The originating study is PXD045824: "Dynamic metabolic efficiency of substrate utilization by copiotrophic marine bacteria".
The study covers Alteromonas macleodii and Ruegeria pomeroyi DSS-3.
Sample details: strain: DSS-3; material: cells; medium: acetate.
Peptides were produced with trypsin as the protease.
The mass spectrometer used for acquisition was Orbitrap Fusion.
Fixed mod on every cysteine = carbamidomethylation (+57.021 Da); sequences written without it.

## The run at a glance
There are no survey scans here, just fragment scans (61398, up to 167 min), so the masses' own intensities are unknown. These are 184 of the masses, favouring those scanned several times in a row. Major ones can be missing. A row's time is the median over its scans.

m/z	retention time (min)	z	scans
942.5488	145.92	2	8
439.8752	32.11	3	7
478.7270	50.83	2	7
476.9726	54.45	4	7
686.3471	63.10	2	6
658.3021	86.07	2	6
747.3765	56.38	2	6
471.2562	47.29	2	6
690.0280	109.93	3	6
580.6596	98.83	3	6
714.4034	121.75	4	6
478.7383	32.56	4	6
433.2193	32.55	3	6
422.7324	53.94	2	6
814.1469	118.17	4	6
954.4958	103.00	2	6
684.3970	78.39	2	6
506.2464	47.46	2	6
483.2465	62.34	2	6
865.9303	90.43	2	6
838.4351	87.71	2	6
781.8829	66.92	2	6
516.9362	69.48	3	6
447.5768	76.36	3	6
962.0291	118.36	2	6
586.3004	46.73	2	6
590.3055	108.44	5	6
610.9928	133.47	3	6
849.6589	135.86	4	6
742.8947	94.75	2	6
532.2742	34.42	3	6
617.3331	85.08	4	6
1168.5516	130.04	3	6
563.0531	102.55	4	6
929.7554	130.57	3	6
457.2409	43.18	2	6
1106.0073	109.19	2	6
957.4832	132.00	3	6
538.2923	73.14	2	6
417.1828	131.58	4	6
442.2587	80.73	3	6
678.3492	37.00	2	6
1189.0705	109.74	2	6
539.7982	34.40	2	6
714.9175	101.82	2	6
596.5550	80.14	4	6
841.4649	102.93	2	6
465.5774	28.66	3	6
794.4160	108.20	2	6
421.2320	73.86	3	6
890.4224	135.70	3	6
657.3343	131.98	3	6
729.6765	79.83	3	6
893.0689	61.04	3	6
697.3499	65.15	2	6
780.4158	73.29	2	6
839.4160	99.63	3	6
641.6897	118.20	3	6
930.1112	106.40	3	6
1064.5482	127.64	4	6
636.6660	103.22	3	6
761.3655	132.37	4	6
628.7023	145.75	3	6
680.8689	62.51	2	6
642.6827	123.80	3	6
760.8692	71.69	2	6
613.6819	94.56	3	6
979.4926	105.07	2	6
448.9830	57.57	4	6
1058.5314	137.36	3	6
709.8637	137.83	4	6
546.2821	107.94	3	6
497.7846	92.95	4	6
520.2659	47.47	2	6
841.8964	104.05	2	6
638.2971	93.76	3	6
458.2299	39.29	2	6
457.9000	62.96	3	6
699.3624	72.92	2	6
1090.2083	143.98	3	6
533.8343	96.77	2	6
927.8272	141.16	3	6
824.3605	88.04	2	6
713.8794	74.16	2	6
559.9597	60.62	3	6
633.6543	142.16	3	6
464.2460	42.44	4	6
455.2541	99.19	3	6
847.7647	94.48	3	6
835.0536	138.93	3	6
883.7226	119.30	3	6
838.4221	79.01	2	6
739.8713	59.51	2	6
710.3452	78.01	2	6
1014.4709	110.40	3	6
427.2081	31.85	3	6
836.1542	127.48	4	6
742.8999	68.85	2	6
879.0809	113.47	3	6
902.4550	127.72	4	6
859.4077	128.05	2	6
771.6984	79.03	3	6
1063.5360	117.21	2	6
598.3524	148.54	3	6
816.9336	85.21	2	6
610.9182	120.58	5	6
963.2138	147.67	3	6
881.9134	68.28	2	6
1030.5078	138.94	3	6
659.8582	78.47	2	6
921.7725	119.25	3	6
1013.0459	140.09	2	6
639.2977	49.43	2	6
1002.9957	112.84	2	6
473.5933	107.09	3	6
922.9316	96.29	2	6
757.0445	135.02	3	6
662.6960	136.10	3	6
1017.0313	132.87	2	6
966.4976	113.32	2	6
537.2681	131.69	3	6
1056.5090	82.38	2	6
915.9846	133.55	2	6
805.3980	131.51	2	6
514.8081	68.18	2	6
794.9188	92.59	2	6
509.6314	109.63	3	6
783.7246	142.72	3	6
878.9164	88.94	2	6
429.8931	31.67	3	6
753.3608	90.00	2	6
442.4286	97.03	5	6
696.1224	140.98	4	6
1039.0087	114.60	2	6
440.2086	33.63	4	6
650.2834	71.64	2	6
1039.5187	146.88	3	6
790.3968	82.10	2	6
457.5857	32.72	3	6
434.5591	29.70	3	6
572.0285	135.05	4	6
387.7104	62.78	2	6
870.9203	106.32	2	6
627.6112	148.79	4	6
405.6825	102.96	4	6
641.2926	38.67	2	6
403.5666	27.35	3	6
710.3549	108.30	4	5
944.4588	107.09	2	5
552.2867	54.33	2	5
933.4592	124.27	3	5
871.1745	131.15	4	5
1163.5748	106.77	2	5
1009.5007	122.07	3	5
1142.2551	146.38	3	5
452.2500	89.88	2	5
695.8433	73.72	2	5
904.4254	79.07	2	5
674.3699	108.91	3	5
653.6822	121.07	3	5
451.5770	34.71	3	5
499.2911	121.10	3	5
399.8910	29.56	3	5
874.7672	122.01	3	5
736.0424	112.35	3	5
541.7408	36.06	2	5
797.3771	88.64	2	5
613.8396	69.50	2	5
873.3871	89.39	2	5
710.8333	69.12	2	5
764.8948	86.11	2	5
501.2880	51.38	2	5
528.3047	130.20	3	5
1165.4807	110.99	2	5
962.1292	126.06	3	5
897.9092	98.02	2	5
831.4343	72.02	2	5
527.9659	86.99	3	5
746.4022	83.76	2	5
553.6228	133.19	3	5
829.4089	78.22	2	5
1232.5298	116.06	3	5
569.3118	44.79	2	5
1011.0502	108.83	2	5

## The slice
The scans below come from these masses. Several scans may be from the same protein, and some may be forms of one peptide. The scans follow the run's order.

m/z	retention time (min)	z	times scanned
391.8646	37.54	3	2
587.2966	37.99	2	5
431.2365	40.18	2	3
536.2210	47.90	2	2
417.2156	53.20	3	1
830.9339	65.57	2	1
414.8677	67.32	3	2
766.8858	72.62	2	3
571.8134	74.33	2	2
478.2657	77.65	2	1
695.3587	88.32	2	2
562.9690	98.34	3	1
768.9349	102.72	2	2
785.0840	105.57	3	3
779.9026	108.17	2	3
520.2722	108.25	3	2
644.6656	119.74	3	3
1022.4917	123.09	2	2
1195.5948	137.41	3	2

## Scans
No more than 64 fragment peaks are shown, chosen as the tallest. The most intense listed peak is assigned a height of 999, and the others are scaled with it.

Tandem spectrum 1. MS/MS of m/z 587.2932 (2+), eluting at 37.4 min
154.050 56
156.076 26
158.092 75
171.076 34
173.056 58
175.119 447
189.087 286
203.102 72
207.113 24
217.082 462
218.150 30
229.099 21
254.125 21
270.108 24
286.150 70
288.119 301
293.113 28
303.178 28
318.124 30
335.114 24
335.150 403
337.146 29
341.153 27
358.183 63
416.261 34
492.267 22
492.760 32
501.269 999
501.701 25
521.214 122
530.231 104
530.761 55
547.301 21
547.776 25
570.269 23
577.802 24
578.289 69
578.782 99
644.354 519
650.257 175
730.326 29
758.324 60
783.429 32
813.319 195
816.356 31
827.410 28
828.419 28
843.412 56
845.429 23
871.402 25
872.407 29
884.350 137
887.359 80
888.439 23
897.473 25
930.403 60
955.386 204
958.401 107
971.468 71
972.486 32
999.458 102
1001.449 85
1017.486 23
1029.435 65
Interpreted peaks: 501.269 y8++ | 644.354 y5 | 175.119 y1 | 530.231 b5 | 999.458 b9 | 578.782 prec-NH3++ | 158.092 y1-NH3 | 971.468 a9 | 286.150 y2-NH3 | 578.289 prec-H2O++ | 358.183 int. SNR | 758.324 b7 | 173.056 b2 | 843.412 a8 | 416.261 y3 | 783.429 y6-NH3 | 492.760 y8-NH3++ | 730.326 a7 | 303.178 y2 | 871.402 b8 | 897.473 y7-NH3 | 492.267 y8-H2O++ | 547.301 y4 | 229.099 int. PM
Potential peptides:
#1 GDSNRPMLQR: 99%
Protein: Threonine--tRNA ligase (thrS, Q5LTX8)

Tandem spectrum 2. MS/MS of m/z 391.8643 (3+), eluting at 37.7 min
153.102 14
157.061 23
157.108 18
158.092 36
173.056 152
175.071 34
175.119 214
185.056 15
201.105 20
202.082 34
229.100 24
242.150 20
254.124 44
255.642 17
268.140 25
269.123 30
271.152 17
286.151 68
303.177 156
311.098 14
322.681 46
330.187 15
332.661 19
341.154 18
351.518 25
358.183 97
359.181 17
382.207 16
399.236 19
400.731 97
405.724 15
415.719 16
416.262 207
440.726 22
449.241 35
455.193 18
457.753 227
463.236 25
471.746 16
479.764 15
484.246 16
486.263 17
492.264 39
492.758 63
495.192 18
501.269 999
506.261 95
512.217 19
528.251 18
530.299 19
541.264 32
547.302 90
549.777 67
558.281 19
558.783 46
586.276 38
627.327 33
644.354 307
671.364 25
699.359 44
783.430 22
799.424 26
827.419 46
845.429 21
The same neutral mass as scan 1, at another charge and at about the same time. Recurring here: that scan's b2, y1, y2, y3, y4, y5 and y8++.
Interpreted peaks: 501.269 y8++ | 644.354 y5 | 457.753 y7++ | 175.119 y1 | 416.262 y3 | 303.177 y2 | 173.056 b2 | 400.731 y6++ | 358.183 int. SNR | 547.302 y4 | 286.151 y2-NH3 | 549.777 y9-H2O++ | 492.758 y8-NH3++ | 558.783 y9++ | 322.681 y5++ | 492.264 y8-H2O++ | 158.092 y1-NH3 | 449.241 y7-NH3++ | 202.082 int. SN | 627.327 y5-NH3 | 229.100 int. PM | 783.430 y6-NH3 | 242.150 int. LQ | 201.105 int. PM-CO | 512.217 b5-H2O | 399.236 y3-NH3 | 157.108 y1-H2O | 271.152 int. NR
Potential peptides:
#1 GDSNRPMLQR: 99%
Protein: Threonine--tRNA ligase (thrS, Q5LTX8)

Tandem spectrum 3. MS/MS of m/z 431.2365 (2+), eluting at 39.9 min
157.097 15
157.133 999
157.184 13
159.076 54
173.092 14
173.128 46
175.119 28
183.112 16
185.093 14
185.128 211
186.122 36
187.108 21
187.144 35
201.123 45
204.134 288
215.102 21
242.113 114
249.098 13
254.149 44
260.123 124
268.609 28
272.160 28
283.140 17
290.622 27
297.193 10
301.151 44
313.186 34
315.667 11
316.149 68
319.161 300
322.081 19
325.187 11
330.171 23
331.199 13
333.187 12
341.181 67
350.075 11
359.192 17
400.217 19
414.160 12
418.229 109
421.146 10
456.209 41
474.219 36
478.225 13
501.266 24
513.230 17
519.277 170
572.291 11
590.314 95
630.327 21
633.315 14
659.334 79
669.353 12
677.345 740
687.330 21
Interpreted peaks: 157.133 a2 | 677.345 y7 | 319.161 y3 | 204.134 y2 | 185.128 b2 | 519.277 y5 | 260.123 int. SAT | 242.113 int. SAT-H2O | 418.229 y4 | 590.314 y6 | 659.334 y7-H2O | 316.149 int. TVD | 159.076 int. SA | 173.128 int. IS-CO | 201.123 int. IS | 254.149 b3-H2O | 301.151 y3-H2O | 186.122 y2-H2O | 272.160 b3 | 501.266 y5-H2O | 330.171 y7-H2O++ | 215.102 int. VD | 187.108 y2-NH3 | 400.217 y4-H2O | 359.192 int. SATV | 183.112 int. IS-H2O | 173.092 int. AT | 325.187 b4-H2O
Potential peptides:
#1 AISATVDGK: 99%
Protein: Threonine--tRNA ligase (thrS, Q5LTX8)

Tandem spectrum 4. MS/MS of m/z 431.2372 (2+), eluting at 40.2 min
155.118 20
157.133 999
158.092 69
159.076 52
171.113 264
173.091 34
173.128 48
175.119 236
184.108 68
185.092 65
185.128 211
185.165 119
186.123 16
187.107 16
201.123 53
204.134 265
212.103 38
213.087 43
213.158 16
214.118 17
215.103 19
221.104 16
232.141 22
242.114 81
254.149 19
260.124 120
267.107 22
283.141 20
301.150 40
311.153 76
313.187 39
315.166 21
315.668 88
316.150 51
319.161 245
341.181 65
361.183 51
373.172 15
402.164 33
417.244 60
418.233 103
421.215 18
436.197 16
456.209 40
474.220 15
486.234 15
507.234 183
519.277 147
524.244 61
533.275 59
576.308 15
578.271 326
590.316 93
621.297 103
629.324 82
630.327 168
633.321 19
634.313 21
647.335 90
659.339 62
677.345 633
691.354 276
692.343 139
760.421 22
Same precursor as scan 3 and at about the same time. Recurring here: scan 3's b2, y2, y3, y4, y5, y6 and y7.
Interpreted peaks: 157.133 a2 | 677.345 y7 | 204.134 y2 | 319.161 y3 | 185.128 b2 | 519.277 y5 | 260.124 int. SAT | 418.233 y4 | 590.316 y6 | 242.114 int. SAT-H2O | 659.339 y7-H2O | 201.123 int. IS | 159.076 int. SA | 316.150 int. TVD | 173.128 int. IS-CO | 301.150 y3-H2O | 173.091 int. AT | 215.103 int. VD | 254.149 b3-H2O | 187.107 y2-NH3 | 186.123 y2-H2O | 373.172 int. TVDG
Potential peptides:
#1 AISATVDGK: 99%
Protein: Threonine--tRNA ligase (thrS, Q5LTX8)

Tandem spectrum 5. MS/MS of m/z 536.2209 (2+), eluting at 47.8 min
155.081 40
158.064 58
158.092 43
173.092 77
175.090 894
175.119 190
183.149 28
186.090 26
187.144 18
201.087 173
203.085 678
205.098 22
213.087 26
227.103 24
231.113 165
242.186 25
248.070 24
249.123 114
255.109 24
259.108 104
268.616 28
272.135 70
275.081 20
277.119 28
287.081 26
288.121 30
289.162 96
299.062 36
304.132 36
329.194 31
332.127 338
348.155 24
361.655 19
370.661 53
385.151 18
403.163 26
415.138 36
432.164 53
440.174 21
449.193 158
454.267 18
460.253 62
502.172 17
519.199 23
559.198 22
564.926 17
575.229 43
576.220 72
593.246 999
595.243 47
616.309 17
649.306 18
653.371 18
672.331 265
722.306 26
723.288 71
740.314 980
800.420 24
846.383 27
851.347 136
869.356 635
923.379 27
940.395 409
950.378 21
Interpreted peaks: 593.246 y5 | 740.314 y6 | 175.090 a2 | 203.085 b2 | 869.356 y7 | 940.395 y8 | 332.127 b3 | 175.119 y1 | 201.087 int. AE | 449.193 y3 | 851.347 y7-H2O | 249.123 int. EF-CO | 259.108 int. EF-H2O | 289.162 y2 | 173.092 int. AE-CO | 576.220 y5-NH3 | 723.288 y6-NH3 | 272.135 y2-NH3 | 432.164 y3-NH3 | 370.661 y6++ | 575.229 y5-H2O | 158.092 y1-NH3 | 304.132 a3 | 288.121 y5-H2O++ | 277.119 int. EF | 268.616 y4++ | 722.306 y6-H2O | 348.155 int. AEF | 248.070 int. SC | 519.199 y4-NH3 | 205.098 int. FG | 275.081 int. CN | 361.655 y6-H2O++
Potential peptides:
#1 MAEFGSCNR: 99%
Protein: Threonine--tRNA ligase (thrS, Q5LTX8)

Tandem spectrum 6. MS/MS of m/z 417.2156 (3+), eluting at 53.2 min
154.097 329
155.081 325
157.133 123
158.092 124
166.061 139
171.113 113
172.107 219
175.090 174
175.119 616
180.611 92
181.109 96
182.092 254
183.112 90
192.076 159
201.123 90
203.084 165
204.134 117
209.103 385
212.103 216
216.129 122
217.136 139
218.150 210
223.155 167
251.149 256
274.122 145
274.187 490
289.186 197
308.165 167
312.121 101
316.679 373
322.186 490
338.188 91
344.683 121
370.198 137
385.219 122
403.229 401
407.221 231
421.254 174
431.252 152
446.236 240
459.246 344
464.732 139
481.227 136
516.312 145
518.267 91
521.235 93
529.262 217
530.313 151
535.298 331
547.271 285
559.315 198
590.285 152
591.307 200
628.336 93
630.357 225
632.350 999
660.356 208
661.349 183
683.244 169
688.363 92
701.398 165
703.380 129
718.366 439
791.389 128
Interpreted peaks: 322.186 b3 | 209.103 b2 | 459.246 b4 | 547.271 y5 | 529.262 y5-H2O | 218.150 y2 | 660.356 y6 | 289.186 y3 | 590.285 b5 | 431.252 a4 | 464.732 y8++ | 481.227 b8++ | 791.389 y7 | 181.109 a2 | 201.123 y2-NH3
Potential peptides:
#1 AHLHMLEEAAK: 99%
Protein: Threonine--tRNA ligase (thrS, Q5LTX8)
Another precursor seems to contribute: MAALGVDR, charge 2, m/z 416.72; its peaks: 175.119 y1 | 203.084 b2 | 274.122 b3 | 446.236 y4 | 559.315 y5 | 630.357 y6 | 701.398 y7

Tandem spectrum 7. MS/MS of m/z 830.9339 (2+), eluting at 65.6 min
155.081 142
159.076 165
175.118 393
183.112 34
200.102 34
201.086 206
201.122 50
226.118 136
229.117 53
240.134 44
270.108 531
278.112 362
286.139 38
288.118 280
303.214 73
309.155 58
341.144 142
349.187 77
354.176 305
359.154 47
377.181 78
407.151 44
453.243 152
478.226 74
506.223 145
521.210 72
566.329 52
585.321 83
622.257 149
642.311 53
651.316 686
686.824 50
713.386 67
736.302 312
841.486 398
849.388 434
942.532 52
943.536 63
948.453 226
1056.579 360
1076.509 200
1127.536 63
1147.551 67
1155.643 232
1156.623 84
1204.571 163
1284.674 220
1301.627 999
Interpreted peaks: 841.486 y7 | 278.112 b3 | 1056.579 y9 | 1155.643 y10 | 1284.674 y11 | 506.223 b5 | 377.181 b4 | 349.187 a4 | 478.226 a5 | 303.214 y2 | 1127.536 b11-NH3 | 942.532 y8
Potential peptides:
#1 GGYVEVNTPQVVDRK: 99%
Protein: Threonine--tRNA ligase (thrS, Q5LTX8)
Another precursor seems to contribute: GTEAPGAQVLNTCADR, charge 2, m/z 830.39; its peaks: 159.076 b2 | 175.118 y1 | 288.118 b3 | 359.154 b4 | 521.210 y4 | 622.257 y5 | 736.302 y6 | 849.388 y7 | 948.453 y8 | 1076.509 y9 | 1147.551 y10 | 1204.571 y11 | 1301.627 y12

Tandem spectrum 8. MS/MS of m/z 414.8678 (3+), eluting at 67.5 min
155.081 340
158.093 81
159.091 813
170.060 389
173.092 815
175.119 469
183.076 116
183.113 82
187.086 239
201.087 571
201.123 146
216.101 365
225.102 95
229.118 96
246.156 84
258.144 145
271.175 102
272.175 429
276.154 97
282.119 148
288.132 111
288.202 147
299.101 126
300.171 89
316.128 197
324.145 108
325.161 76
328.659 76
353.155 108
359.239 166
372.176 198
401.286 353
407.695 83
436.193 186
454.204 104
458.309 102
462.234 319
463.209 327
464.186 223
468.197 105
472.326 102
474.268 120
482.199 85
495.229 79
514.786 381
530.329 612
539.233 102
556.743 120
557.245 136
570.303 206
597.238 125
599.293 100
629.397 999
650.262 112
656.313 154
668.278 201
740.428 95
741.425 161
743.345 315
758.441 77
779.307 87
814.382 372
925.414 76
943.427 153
Interpreted peaks: 159.091 imm. W | 272.175 a2 | 814.382 y7 | 463.209 y8-H2O++ | 462.234 y3 | 743.345 y6 | 372.176 y6++ | 656.313 y5 | 943.427 y8 | 282.119 int. SGH | 258.144 y2-H2O | 557.245 y9-NH3++ M+1 | 556.743 y9-NH3++ | 353.155 int. ASGH | 468.197 int. SGHW | 599.293 y4 | 276.154 y2 | 300.171 b2 | 407.695 y7++ | 925.414 y8-H2O | 328.659 y5++
Potential peptides:
#1 LWEASGHWEK: 98%
Protein: Threonine--tRNA ligase (thrS, Q5LTX8)

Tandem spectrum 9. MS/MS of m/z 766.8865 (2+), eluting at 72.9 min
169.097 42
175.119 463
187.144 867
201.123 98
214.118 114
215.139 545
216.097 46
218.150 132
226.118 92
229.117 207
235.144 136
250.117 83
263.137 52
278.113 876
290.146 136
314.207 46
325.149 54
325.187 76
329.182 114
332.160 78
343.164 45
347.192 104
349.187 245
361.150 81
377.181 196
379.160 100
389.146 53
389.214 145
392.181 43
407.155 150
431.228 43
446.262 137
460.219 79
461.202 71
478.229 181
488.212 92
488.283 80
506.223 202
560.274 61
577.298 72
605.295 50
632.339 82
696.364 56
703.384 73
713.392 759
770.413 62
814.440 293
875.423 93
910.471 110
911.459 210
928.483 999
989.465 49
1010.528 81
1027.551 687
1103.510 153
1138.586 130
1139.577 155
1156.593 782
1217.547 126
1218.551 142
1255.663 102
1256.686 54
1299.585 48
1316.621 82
Against scan 7, the neutral mass is about 128.09 Da lighter. The peaks in common include that scan's b3, b4 and b5. Shifted by that mass: scan 7's y2 to 175.119 (y1 here), y7 to 713.392 (y6 here), y8 to 814.440 (y7 here), y9 to 928.483 (y8 here), y10 to 1027.551 (y9 here).
Interpreted peaks: 928.483 y8 | 278.113 b3 | 1156.593 y10 | 713.392 y6 | 1027.551 y9 | 175.119 y1 | 814.440 y7 | 349.187 a4 | 911.459 y8-NH3 | 229.117 int. VE | 506.223 b5 | 377.181 b4 | 478.229 a5 | 1139.577 y10-NH3 | 389.214 y3 | 235.144 int. YV-CO | 290.146 y2 | 1138.586 y10-H2O | 214.118 int. VN | 910.471 y8-H2O | 1255.663 y11 | 201.123 int. VE-CO | 488.212 b5-H2O | 226.118 int. PQ | 250.117 a3 | 1010.528 y9-NH3 | 488.283 y4 | 325.187 int. PQV | 577.298 a6 | 696.364 y6-NH3 | 263.137 int. YV | 605.295 b6 | 216.097 int. NT | 392.181 int. YVE
Potential peptides:
#1 GGYVEVNTPQVVDR: 99%
Protein: Threonine--tRNA ligase (thrS, Q5LTX8)

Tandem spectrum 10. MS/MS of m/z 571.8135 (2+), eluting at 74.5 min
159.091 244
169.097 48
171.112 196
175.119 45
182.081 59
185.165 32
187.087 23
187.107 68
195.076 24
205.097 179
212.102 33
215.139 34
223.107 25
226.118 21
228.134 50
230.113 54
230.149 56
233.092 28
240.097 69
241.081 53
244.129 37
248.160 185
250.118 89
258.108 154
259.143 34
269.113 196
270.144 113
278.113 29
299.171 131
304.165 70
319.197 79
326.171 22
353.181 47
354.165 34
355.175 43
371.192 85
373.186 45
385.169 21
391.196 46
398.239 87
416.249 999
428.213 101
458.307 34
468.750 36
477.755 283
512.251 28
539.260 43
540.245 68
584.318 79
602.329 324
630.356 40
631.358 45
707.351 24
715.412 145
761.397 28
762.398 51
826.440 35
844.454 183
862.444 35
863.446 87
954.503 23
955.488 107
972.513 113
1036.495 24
Interpreted peaks: 416.249 y4 | 602.329 y5 | 477.755 y8-H2O++ | 159.091 imm. W | 171.112 b2 | 248.160 y2 | 844.454 y7 | 258.108 int. QE | 715.412 y6 | 299.171 b3 | 270.144 int. PAT | 972.513 y8 | 955.488 y8-NH3 | 428.213 b4 | 398.239 y4-H2O | 371.192 int. QEI | 584.318 y5-H2O | 319.197 y3 | 240.097 int. QE-H2O | 230.149 y2-H2O | 230.113 int. QE-CO | 228.134 int. VQ | 169.097 int. PA | 353.181 int. QEI-H2O | 355.175 int. WPA | 826.440 y7-H2O | 954.503 y8-H2O
Potential peptides:
#1 AVQEIWPATK: 99%
Protein: Threonine--tRNA ligase (thrS, Q5LTX8)
Another precursor seems to contribute: NYTMGDVIAR, charge 2, m/z 570.28; its peaks: 175.119 y1 | 278.113 b2 | 458.307 y4 | 630.356 y6 | 761.397 y7 | 862.444 y8

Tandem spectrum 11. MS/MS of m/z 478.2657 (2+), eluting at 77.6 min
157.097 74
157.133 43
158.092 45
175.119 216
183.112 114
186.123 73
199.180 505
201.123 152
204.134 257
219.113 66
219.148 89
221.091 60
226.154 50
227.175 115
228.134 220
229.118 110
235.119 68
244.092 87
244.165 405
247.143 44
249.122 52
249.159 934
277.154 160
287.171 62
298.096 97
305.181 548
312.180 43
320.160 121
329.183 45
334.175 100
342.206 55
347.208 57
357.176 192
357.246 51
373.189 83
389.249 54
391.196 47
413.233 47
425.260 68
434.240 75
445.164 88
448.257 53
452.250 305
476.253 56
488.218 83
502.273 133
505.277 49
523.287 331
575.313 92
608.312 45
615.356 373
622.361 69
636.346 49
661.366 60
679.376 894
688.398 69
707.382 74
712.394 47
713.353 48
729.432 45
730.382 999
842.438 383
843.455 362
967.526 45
Interpreted peaks: 249.159 a2 | 679.376 y7 | 305.181 y3 | 842.438 y8 | 523.287 y5 | 452.250 y4 | 204.134 y2 | 228.134 int. GVA | 277.154 b2 | 320.160 int. YGV | 334.175 b3 | 434.240 y4-H2O | 157.097 int. GV | 186.123 y2-H2O | 219.113 int. AF | 287.171 y3-H2O | 221.091 int. YG | 661.366 y7-H2O | 249.122 int. FT | 505.277 y5-H2O | 391.196 int. YGVA
Potential peptides:
#1 IYGVAFTGK: 99%
Protein: Threonine--tRNA ligase (thrS, Q5LTX8)

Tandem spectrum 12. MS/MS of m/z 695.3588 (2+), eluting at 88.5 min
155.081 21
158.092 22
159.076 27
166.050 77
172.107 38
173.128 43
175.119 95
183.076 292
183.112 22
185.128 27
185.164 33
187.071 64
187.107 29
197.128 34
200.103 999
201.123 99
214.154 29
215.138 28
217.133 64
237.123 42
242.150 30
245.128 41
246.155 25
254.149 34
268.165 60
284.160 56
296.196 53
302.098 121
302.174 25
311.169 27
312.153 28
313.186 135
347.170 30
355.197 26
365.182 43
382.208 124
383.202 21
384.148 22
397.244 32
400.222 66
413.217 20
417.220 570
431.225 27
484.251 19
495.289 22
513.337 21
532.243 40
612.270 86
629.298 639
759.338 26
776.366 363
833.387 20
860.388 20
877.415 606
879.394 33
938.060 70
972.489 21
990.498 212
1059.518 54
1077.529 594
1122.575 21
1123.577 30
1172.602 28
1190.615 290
Interpreted peaks: 200.103 b2 | 629.298 y6 | 877.415 y8 | 1077.529 y10 | 417.220 y4 | 776.366 y7 | 183.076 b2-NH3 | 1190.615 y11 | 990.498 y9 | 313.186 b3 | 382.208 b4-H2O | 201.123 int. IS | 175.119 y1 | 612.270 y6-NH3 | 400.222 b4 | 217.133 int. FP-CO | 1059.518 y10-H2O | 173.128 int. IS-CO | 245.128 int. FP | 532.243 y5 | 172.107 a2 | 197.128 int. LT-H2O | 242.150 int. QI | 214.154 int. QI-CO | 215.138 int. LT | 1172.602 y11-H2O | 759.338 y7-NH3 | 246.155 y2 | 495.289 b5-H2O | 384.148 int. PDGN | 158.092 y1-NH3 | 183.112 int. IS-H2O | 972.489 y9-H2O | 860.388 y8-NH3
Potential peptides:
#1 AQISLTFPDGNAR: 99%
Protein: Threonine--tRNA ligase (thrS, Q5LTX8)

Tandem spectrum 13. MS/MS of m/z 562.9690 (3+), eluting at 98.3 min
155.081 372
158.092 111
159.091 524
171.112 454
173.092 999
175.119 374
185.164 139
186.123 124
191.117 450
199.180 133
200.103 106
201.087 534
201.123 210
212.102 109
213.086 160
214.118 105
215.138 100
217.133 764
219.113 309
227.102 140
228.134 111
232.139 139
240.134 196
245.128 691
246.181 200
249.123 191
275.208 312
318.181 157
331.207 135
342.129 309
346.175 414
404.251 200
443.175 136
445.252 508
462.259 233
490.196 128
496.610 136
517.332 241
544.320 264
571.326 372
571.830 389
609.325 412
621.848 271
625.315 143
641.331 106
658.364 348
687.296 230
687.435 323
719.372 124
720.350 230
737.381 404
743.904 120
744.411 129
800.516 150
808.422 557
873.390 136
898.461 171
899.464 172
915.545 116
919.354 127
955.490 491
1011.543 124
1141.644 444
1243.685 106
Interpreted peaks: 173.092 a2 | 808.422 y14++ | 201.087 b2 | 1141.644 y10 | 346.175 int. PFT | 571.830 y10++ M+1 | 571.326 y10++ | 687.435 y6 | 275.208 y2 | 342.129 int. PED | 621.848 y11++ | 517.332 y4 | 687.296 int. PFTPED | 404.251 y3 | 800.516 y7 | 625.315 int. PEDLGL | 443.175 int. TPED | 744.411 y13++ M+1 | 743.904 y13++ | 915.545 y8
Potential peptides:
#1 AEPFTPEDLGLIEKK: 99%
Protein: Threonine--tRNA ligase (thrS, Q5LTX8)
Another precursor seems to contribute: GIFAQFSEVK, charge 2, m/z 563.30; its peaks: 171.112 b2 | 246.181 y2 | 318.181 b3 | 609.325 y5 | 737.381 y6 | 955.490 y8

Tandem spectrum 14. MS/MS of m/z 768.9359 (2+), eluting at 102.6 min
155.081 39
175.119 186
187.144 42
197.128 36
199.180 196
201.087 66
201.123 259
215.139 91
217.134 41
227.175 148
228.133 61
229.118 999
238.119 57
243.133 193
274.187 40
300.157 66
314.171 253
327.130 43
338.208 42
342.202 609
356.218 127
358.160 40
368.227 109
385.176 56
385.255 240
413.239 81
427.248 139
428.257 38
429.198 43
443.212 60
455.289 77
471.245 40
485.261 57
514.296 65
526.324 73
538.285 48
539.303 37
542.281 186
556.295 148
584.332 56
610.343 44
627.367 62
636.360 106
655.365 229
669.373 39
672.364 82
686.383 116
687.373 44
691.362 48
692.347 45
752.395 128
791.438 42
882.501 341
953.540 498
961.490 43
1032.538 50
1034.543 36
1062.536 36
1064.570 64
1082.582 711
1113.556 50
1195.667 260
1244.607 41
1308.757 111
Interpreted peaks: 229.118 b2 | 1082.582 y10 | 342.202 b3 | 953.540 y9 | 882.501 y8 | 1195.667 y11 | 201.123 a2 | 314.171 int. IEA | 385.255 y3 | 655.365 b6 | 199.180 int. LI-CO | 243.133 int. EL | 175.119 y1 | 227.175 int. LI | 752.395 y7-NH3 | 356.218 int. ELI | 1308.757 y12 | 368.227 y3-NH3 | 215.139 int. EL-CO | 672.364 y6 | 455.289 b4 | 201.087 int. EA | 514.296 y4 | 1064.570 y10-H2O | 627.367 a6 | 485.261 int. ELIE | 584.332 b5 | 338.208 int. ELI-H2O | 155.081 int. PG
Potential peptides:
#1 VELIEAIPGTEPIR: 99%
Protein: Threonine--tRNA ligase (thrS, Q5LTX8)

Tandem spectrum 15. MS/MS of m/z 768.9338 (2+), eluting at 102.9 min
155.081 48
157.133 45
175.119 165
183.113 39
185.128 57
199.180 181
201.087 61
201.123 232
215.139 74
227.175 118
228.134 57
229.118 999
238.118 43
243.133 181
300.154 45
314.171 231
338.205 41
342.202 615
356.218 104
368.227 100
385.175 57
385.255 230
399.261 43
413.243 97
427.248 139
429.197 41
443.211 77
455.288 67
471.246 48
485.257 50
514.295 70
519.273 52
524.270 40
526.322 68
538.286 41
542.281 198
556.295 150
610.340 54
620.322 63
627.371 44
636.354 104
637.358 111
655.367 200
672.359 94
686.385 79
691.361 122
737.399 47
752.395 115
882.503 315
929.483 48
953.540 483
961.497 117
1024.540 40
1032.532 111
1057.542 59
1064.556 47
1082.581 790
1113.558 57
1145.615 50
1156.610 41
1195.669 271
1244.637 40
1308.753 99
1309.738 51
The same precursor as scan 14 and at about the same time. Recurring here: scan 14's y1, y3, y4, y8, y9, y10, y11 and y12.
Interpreted peaks: 229.118 b2 | 1082.581 y10 | 342.202 b3 | 953.540 y9 | 882.503 y8 | 1195.669 y11 | 201.123 a2 | 314.171 int. IEA | 385.255 y3 | 655.367 b6 | 199.180 int. LI-CO | 243.133 int. EL | 175.119 y1 | 227.175 int. LI | 752.395 y7-NH3 | 637.358 b6-H2O | 356.218 int. ELI | 368.227 y3-NH3 | 1308.753 y12 | 215.139 int. EL-CO | 514.295 y4 | 455.288 b4 | 201.087 int. EA | 185.128 int. AI | 485.257 int. ELIE | 155.081 int. PG | 157.133 int. AI-CO | 627.371 a6 | 338.205 int. ELI-H2O
Potential peptides:
#1 VELIEAIPGTEPIR: 99%
Protein: Threonine--tRNA ligase (thrS, Q5LTX8)
Another precursor seems to contribute: IKQQSNMVQVIAGNVATAEATK, charge 3, m/z 767.75; its peaks: 519.273 y5 | 620.322 y6 | 691.361 y7 | 929.483 b8 | 961.497 y10 | 1032.532 y11 | 1057.542 b9 | 1145.615 y12 | 1156.610 b10

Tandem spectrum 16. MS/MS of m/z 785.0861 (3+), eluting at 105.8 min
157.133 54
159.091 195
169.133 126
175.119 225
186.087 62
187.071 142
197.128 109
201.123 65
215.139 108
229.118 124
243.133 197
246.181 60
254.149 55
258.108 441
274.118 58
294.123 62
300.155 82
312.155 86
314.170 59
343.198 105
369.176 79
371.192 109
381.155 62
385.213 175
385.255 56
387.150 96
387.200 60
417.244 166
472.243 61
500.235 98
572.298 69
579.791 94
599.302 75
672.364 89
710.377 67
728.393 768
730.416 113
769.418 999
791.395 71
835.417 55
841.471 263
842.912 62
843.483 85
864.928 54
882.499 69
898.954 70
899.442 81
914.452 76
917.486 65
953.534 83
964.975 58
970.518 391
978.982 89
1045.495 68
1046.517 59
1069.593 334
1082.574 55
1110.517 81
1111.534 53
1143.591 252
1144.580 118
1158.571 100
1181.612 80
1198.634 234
Relative to scan 14, the neutral mass is about 816.38 Da heavier. Shared peaks include scan 14's y1, y3, y6, y8, y9 and y10. Shifted by that mass: scan 14's b2 to 1045.495 (b9 here), b3 to 1158.571 (b10 here).
Interpreted peaks: 769.418 y7 | 175.119 y1 | 385.213 y7++ | 730.416 int. PYKVEL | 1158.571 b10 | 579.791 b10++ | 672.364 y6 | 953.534 y9 | 882.499 y8 | 1045.495 b9 | 186.087 b2 | 314.170 int. IEA | 385.255 y3 | 1082.574 y10
Potential peptides:
#1 ANNEPYKVELIEAIPGTEPIR: 99%
Protein: Threonine--tRNA ligase (thrS, Q5LTX8)
Another precursor seems to contribute: AGEIEVEIPVDLER, charge 2, m/z 784.91; its peaks: 258.108 b3 | 371.192 b4 | 417.244 y3 | 500.235 b5 | 599.302 b6 | 728.393 y6 | 841.471 y7 | 970.518 y8 | 1198.634 y10

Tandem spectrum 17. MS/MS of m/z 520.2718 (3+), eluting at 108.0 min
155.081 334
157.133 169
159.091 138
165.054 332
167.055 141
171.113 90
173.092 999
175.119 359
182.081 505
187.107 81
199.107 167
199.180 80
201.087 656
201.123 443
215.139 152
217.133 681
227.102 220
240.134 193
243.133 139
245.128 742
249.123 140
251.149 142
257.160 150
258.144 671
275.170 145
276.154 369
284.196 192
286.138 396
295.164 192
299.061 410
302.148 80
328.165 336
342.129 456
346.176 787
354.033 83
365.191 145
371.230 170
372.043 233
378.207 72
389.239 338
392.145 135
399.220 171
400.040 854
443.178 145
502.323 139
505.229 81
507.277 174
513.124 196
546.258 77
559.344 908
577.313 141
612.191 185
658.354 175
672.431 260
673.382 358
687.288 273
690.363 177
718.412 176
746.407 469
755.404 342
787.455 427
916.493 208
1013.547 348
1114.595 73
Compared with scan 13, the neutral mass is about 128.09 Da lighter. Recurring here: scan 13's b2. Shifted by that mass: scan 13's y3 to 276.154 (y2 here), y4 to 389.239 (y3 here), y6 to 559.344 (y5 here), y7 to 672.431 (y6 here), y8 to 787.455 (y7 here).
Interpreted peaks: 173.092 a2 | 559.344 y5 | 346.176 int. PFT | 258.144 y2-H2O | 201.087 b2 | 342.129 int. PED | 787.455 y7 | 286.138 int. DLG | 276.154 y2 | 1013.547 y9 | 389.239 y3 | 328.165 int. PFT-H2O | 672.431 y6 | 916.493 y8 | 284.196 int. LGL | 507.277 y9++ | 399.220 int. DLGL | 371.230 y3-H2O | 443.178 int. TPED | 502.323 y4 | 546.258 b5 | 1114.595 y10
Potential peptides:
#1 AEPFTPEDLGLIEK: 99%
Protein: Threonine--tRNA ligase (thrS, Q5LTX8)

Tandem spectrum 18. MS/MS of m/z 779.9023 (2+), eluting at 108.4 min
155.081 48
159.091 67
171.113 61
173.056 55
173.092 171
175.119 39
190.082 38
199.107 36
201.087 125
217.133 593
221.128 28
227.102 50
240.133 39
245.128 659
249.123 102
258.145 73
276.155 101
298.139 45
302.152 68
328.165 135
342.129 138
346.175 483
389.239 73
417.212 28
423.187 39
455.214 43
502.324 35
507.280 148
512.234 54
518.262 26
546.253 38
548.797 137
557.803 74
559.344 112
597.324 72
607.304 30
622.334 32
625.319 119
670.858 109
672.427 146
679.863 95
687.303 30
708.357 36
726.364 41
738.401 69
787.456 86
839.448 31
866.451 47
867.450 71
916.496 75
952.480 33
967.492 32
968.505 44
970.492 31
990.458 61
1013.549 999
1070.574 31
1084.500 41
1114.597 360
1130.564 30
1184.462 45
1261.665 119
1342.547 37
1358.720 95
The same neutral mass as scan 17, at another charge and at about the same time. The peaks in common include that scan's y4, y5, y6, y7, y8, y9, y9++ and y10.
Interpreted peaks: 1013.549 y9 | 245.128 int. PF | 217.133 int. PF-CO | 346.175 int. PFT | 1114.597 y10 | 173.092 a2 | 507.280 y9++ | 672.427 y6 | 342.129 int. PED | 548.797 y10-H2O++ | 328.165 int. PFT-H2O | 201.087 b2 | 1261.665 y11 | 625.319 int. PEDLGL | 559.344 y5 | 670.858 y12-H2O++ | 249.123 int. FT | 276.155 y2 | 1358.720 y12 | 679.863 y12++ | 787.456 y7 | 916.496 y8 | 557.803 y10++ | 389.239 y3 | 258.145 y2-H2O | 171.113 int. LG | 512.234 int. PEDLG | 227.102 int. EP | 298.139 b3 | 455.214 int. PEDL | 546.253 b5 | 199.107 int. TP | 502.324 y4 | 622.334 y11-H2O++ | 221.128 int. FT-CO | 518.262 a5
Potential peptides:
#1 AEPFTPEDLGLIEK: 99%
Protein: Threonine--tRNA ligase (thrS, Q5LTX8)

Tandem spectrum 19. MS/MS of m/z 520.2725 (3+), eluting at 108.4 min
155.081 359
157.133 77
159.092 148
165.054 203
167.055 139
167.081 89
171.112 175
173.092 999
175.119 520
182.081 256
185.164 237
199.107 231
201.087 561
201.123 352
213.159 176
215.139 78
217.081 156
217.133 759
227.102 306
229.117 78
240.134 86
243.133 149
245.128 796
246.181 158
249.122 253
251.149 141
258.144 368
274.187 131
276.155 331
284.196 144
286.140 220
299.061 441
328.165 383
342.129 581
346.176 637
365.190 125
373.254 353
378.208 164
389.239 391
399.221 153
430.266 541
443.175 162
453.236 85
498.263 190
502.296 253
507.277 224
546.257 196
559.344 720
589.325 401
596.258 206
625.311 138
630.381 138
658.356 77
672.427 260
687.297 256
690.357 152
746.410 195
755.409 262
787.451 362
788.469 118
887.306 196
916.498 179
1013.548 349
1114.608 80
Same precursor as scan 17 and at about the same time. Shared peaks include that scan's y2, y3, y5, y6, y7, y8, y9 and y9++.
Interpreted peaks: 173.092 a2 | 559.344 y5 | 346.176 int. PFT | 342.129 int. PED | 201.087 b2 | 389.239 y3 | 328.165 int. PFT-H2O | 258.144 y2-H2O | 787.451 y7 | 1013.548 y9 | 276.155 y2 | 672.427 y6 | 687.297 int. PFTPED | 507.277 y9++ | 286.140 int. DLG | 546.257 b5 | 916.498 y8 | 443.175 int. TPED | 399.221 int. DLGL | 284.196 int. LGL
Potential peptides:
#1 AEPFTPEDLGLIEK: 99%
Protein: Threonine--tRNA ligase (thrS, Q5LTX8)

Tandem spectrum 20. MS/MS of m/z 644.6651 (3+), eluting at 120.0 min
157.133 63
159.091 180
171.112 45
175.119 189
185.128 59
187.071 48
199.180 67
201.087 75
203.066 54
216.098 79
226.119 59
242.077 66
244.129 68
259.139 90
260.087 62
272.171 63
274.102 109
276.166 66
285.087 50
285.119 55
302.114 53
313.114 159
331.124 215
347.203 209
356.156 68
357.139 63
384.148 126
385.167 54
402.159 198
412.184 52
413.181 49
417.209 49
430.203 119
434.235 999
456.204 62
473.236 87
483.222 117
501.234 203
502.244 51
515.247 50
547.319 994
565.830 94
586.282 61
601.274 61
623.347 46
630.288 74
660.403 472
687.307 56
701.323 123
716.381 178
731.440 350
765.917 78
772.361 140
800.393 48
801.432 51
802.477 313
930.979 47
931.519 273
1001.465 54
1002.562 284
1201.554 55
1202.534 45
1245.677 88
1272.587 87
Interpreted peaks: 434.235 y4 | 547.319 y5 | 660.403 y6 | 731.440 y7 | 802.477 y8 | 1002.562 y10 | 931.519 y9 | 331.124 b4 | 347.203 y3 | 501.234 b6 | 402.159 b5 | 175.119 y1 | 159.091 imm. W | 716.381 y13++ | 313.114 b4-H2O | 384.148 b5-H2O | 483.222 b6-H2O | 274.102 int. SDA | 565.830 y11++ | 259.139 y2-NH3 | 1245.677 y12 | 1272.587 b13 | 473.236 a6 | 216.098 b3 | 765.917 y14++ | 201.087 int. AE | 244.129 int. DK | 242.077 int. GSD-H2O | 276.166 y2 | 157.133 int. AL-CO | 260.087 int. GSD | 601.274 b12++ | 185.128 int. AL | 687.307 b7 | 1201.554 b12 | 1001.465 b10 | 203.066 int. SD | 302.114 int. WD | 801.432 y15++ | 417.209 y4-NH3 | 187.071 int. DA | 930.979 y18++ | 623.347 y12++ | 171.112 int. AV
Potential peptides:
#1 AGSDAVWDKAEAALLSATR: 99%
Protein: Threonine--tRNA ligase (thrS, Q5LTX8)

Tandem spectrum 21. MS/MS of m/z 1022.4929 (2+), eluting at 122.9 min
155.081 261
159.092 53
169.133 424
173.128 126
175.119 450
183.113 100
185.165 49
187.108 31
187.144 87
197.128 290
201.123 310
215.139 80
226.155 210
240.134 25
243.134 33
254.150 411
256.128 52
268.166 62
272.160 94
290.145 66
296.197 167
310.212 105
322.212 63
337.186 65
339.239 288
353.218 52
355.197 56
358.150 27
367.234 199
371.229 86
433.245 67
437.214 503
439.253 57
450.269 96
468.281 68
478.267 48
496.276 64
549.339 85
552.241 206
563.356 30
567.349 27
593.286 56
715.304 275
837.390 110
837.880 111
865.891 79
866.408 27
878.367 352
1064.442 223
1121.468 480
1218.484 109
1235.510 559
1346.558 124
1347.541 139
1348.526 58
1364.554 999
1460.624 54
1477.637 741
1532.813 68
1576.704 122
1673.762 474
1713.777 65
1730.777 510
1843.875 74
Interpreted peaks: 1364.554 y10 | 1477.637 y11 | 1235.510 y9 | 1730.777 y14 | 437.214 y3 | 1121.468 y8 | 1673.762 y13 | 175.119 y1 | 169.133 int. PV-CO | 254.150 int. GPV | 878.367 y6 | 201.123 b2 | 197.128 int. PV | 715.304 y5 | 155.081 int. GP | 1064.442 y7 | 552.241 y4 | 367.234 int. IGPV | 296.197 b3-H2O | 173.128 a2 | 1576.704 y12 | 837.390 y13++ | 1218.484 y9-NH3 | 310.212 int. PVI | 183.113 b2-H2O | 450.269 b5-H2O | 272.160 int. TIG | 187.144 int. TI-CO | 371.229 b4 | 549.339 b6-H2O | 215.139 int. TI | 865.891 y14++ | 1843.875 y15 | 468.281 b5 | 290.145 y2 | 268.166 int. IGP | 439.253 int. PVIE | 159.092 imm. W | 353.218 b4-H2O | 243.134 int. IE | 358.150 int. NGW | 567.349 b6
Potential peptides:
#1 VTIGPVIENGWYYDFDR: 99%
Protein: Threonine--tRNA ligase (thrS, Q5LTX8)

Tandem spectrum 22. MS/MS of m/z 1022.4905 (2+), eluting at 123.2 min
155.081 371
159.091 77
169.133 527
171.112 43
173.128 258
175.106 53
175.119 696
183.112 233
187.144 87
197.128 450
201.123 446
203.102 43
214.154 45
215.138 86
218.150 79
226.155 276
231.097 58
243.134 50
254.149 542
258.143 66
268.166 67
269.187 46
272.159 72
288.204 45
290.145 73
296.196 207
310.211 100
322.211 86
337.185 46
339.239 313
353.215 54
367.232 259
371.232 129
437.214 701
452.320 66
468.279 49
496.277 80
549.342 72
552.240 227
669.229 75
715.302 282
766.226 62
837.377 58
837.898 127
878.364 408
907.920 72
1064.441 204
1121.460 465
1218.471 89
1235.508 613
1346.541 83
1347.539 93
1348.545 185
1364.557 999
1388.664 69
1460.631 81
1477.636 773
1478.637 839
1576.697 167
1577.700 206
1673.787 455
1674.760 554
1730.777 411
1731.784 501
The same precursor as scan 21 and at about the same time. The peaks in common include scan 21's y7, y8, y9, y10, y11, y12, y13++ and y14.
Interpreted peaks: 1364.557 y10 | 1478.637 y11 M+1 | 1477.636 y11 | 437.214 y3 | 175.119 y1 | 1235.508 y9 | 254.149 int. GPV | 169.133 int. PV-CO | 1731.784 y14 M+1 | 1121.460 y8 | 197.128 int. PV | 201.123 b2 | 1730.777 y14 | 878.364 y6 | 155.081 int. GP | 715.302 y5 | 367.232 int. IGPV | 173.128 a2 | 183.112 b2-H2O | 552.240 y4 | 296.196 b3-H2O | 1577.700 y12 M+1 | 1064.441 y7 | 1576.697 y12 | 371.232 b4 | 310.211 int. PVI | 1347.539 y10-NH3 | 1218.471 y9-NH3 | 187.144 int. TI-CO | 215.138 int. TI | 1346.541 y10-H2O | 159.091 imm. W | 290.145 y2 | 549.342 b6-H2O | 272.159 int. TIG | 268.166 int. IGP | 837.377 y13++ | 353.215 b4-H2O | 243.134 int. IE | 468.279 b5 | 171.112 int. IG
Potential peptides:
#1 VTIGPVIENGWYYDFDR: 99%
Protein: Threonine--tRNA ligase (thrS, Q5LTX8)

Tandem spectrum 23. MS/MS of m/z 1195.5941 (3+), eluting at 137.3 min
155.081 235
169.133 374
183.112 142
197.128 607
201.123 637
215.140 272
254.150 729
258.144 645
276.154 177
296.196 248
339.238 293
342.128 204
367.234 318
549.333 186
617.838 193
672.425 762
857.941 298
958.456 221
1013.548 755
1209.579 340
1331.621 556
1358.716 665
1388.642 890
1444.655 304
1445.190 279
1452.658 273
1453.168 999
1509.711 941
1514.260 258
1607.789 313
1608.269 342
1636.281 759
Interpreted peaks: 1453.168 y24++ | 1509.711 y25++ | 1388.642 y23++ | 672.425 y6 | 1636.281 y28++ | 1013.548 y9 | 254.150 int. GPV | 1358.716 y12 | 258.144 y2-H2O | 201.123 b2 | 197.128 int. PV | 169.133 int. PV-CO | 1209.579 y20++ | 367.234 int. IGPV | 1607.789 y27++ | 1444.655 y24-NH3++ | 857.941 y15++ | 215.140 int. TI | 296.196 b3-H2O | 155.081 int. GP | 342.128 int. PED | 549.333 b6-H2O | 276.154 y2 | 183.112 b2-H2O
Potential peptides:
#1 VTIGPVIEN[+0.9840]GWYYDFDRAEPFTPEDLGLIEK: 50%
Protein: Threonine--tRNA ligase (thrS, Q5LTX8), if the peptide is right

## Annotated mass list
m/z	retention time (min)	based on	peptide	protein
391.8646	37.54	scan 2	GDSNRPMLQR	thrS
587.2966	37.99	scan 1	GDSNRPMLQR	thrS
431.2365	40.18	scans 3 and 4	AISATVDGK	thrS
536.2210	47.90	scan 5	MAEFGSCNR	thrS
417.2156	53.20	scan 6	AHLHMLEEAAK	thrS
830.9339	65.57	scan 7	GGYVEVNTPQVVDRK	thrS
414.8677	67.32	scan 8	LWEASGHWEK	thrS
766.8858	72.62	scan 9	GGYVEVNTPQVVDR	thrS
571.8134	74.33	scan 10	AVQEIWPATK	thrS
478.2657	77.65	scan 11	IYGVAFTGK	thrS
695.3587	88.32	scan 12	AQISLTFPDGNAR	thrS
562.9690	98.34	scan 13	AEPFTPEDLGLIEKK	thrS
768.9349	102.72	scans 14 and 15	VELIEAIPGTEPIR	thrS
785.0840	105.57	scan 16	ANNEPYKVELIEAIPGTEPIR	thrS
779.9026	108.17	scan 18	AEPFTPEDLGLIEK	thrS
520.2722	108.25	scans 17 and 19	AEPFTPEDLGLIEK	thrS
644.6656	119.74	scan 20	AGSDAVWDKAEAALLSATR	thrS
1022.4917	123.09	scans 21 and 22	VTIGPVIENGWYYDFDR	thrS
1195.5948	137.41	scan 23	VTIGPVIEN[+0.9840]GWYYDFDRAEPFTPEDLGLIEK (only a guess)	thrS, if the peptide is right

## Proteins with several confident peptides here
- Scans 1, 2, 3, 4, 5, 6, 7, 8, 9, 10, 11, 12, 13, 14, 15, 16, 17, 18, 19, 20, 21 and 22: 16 peptides of Threonine--tRNA ligase (thrS, Q5LTX8). These scans cover residues 2-14, 37-45, 85-126, 153-173, 212-230, 235-245, 292-316, 365-373 and 438-456 of its 648 residues. Scan 23 may belong here too.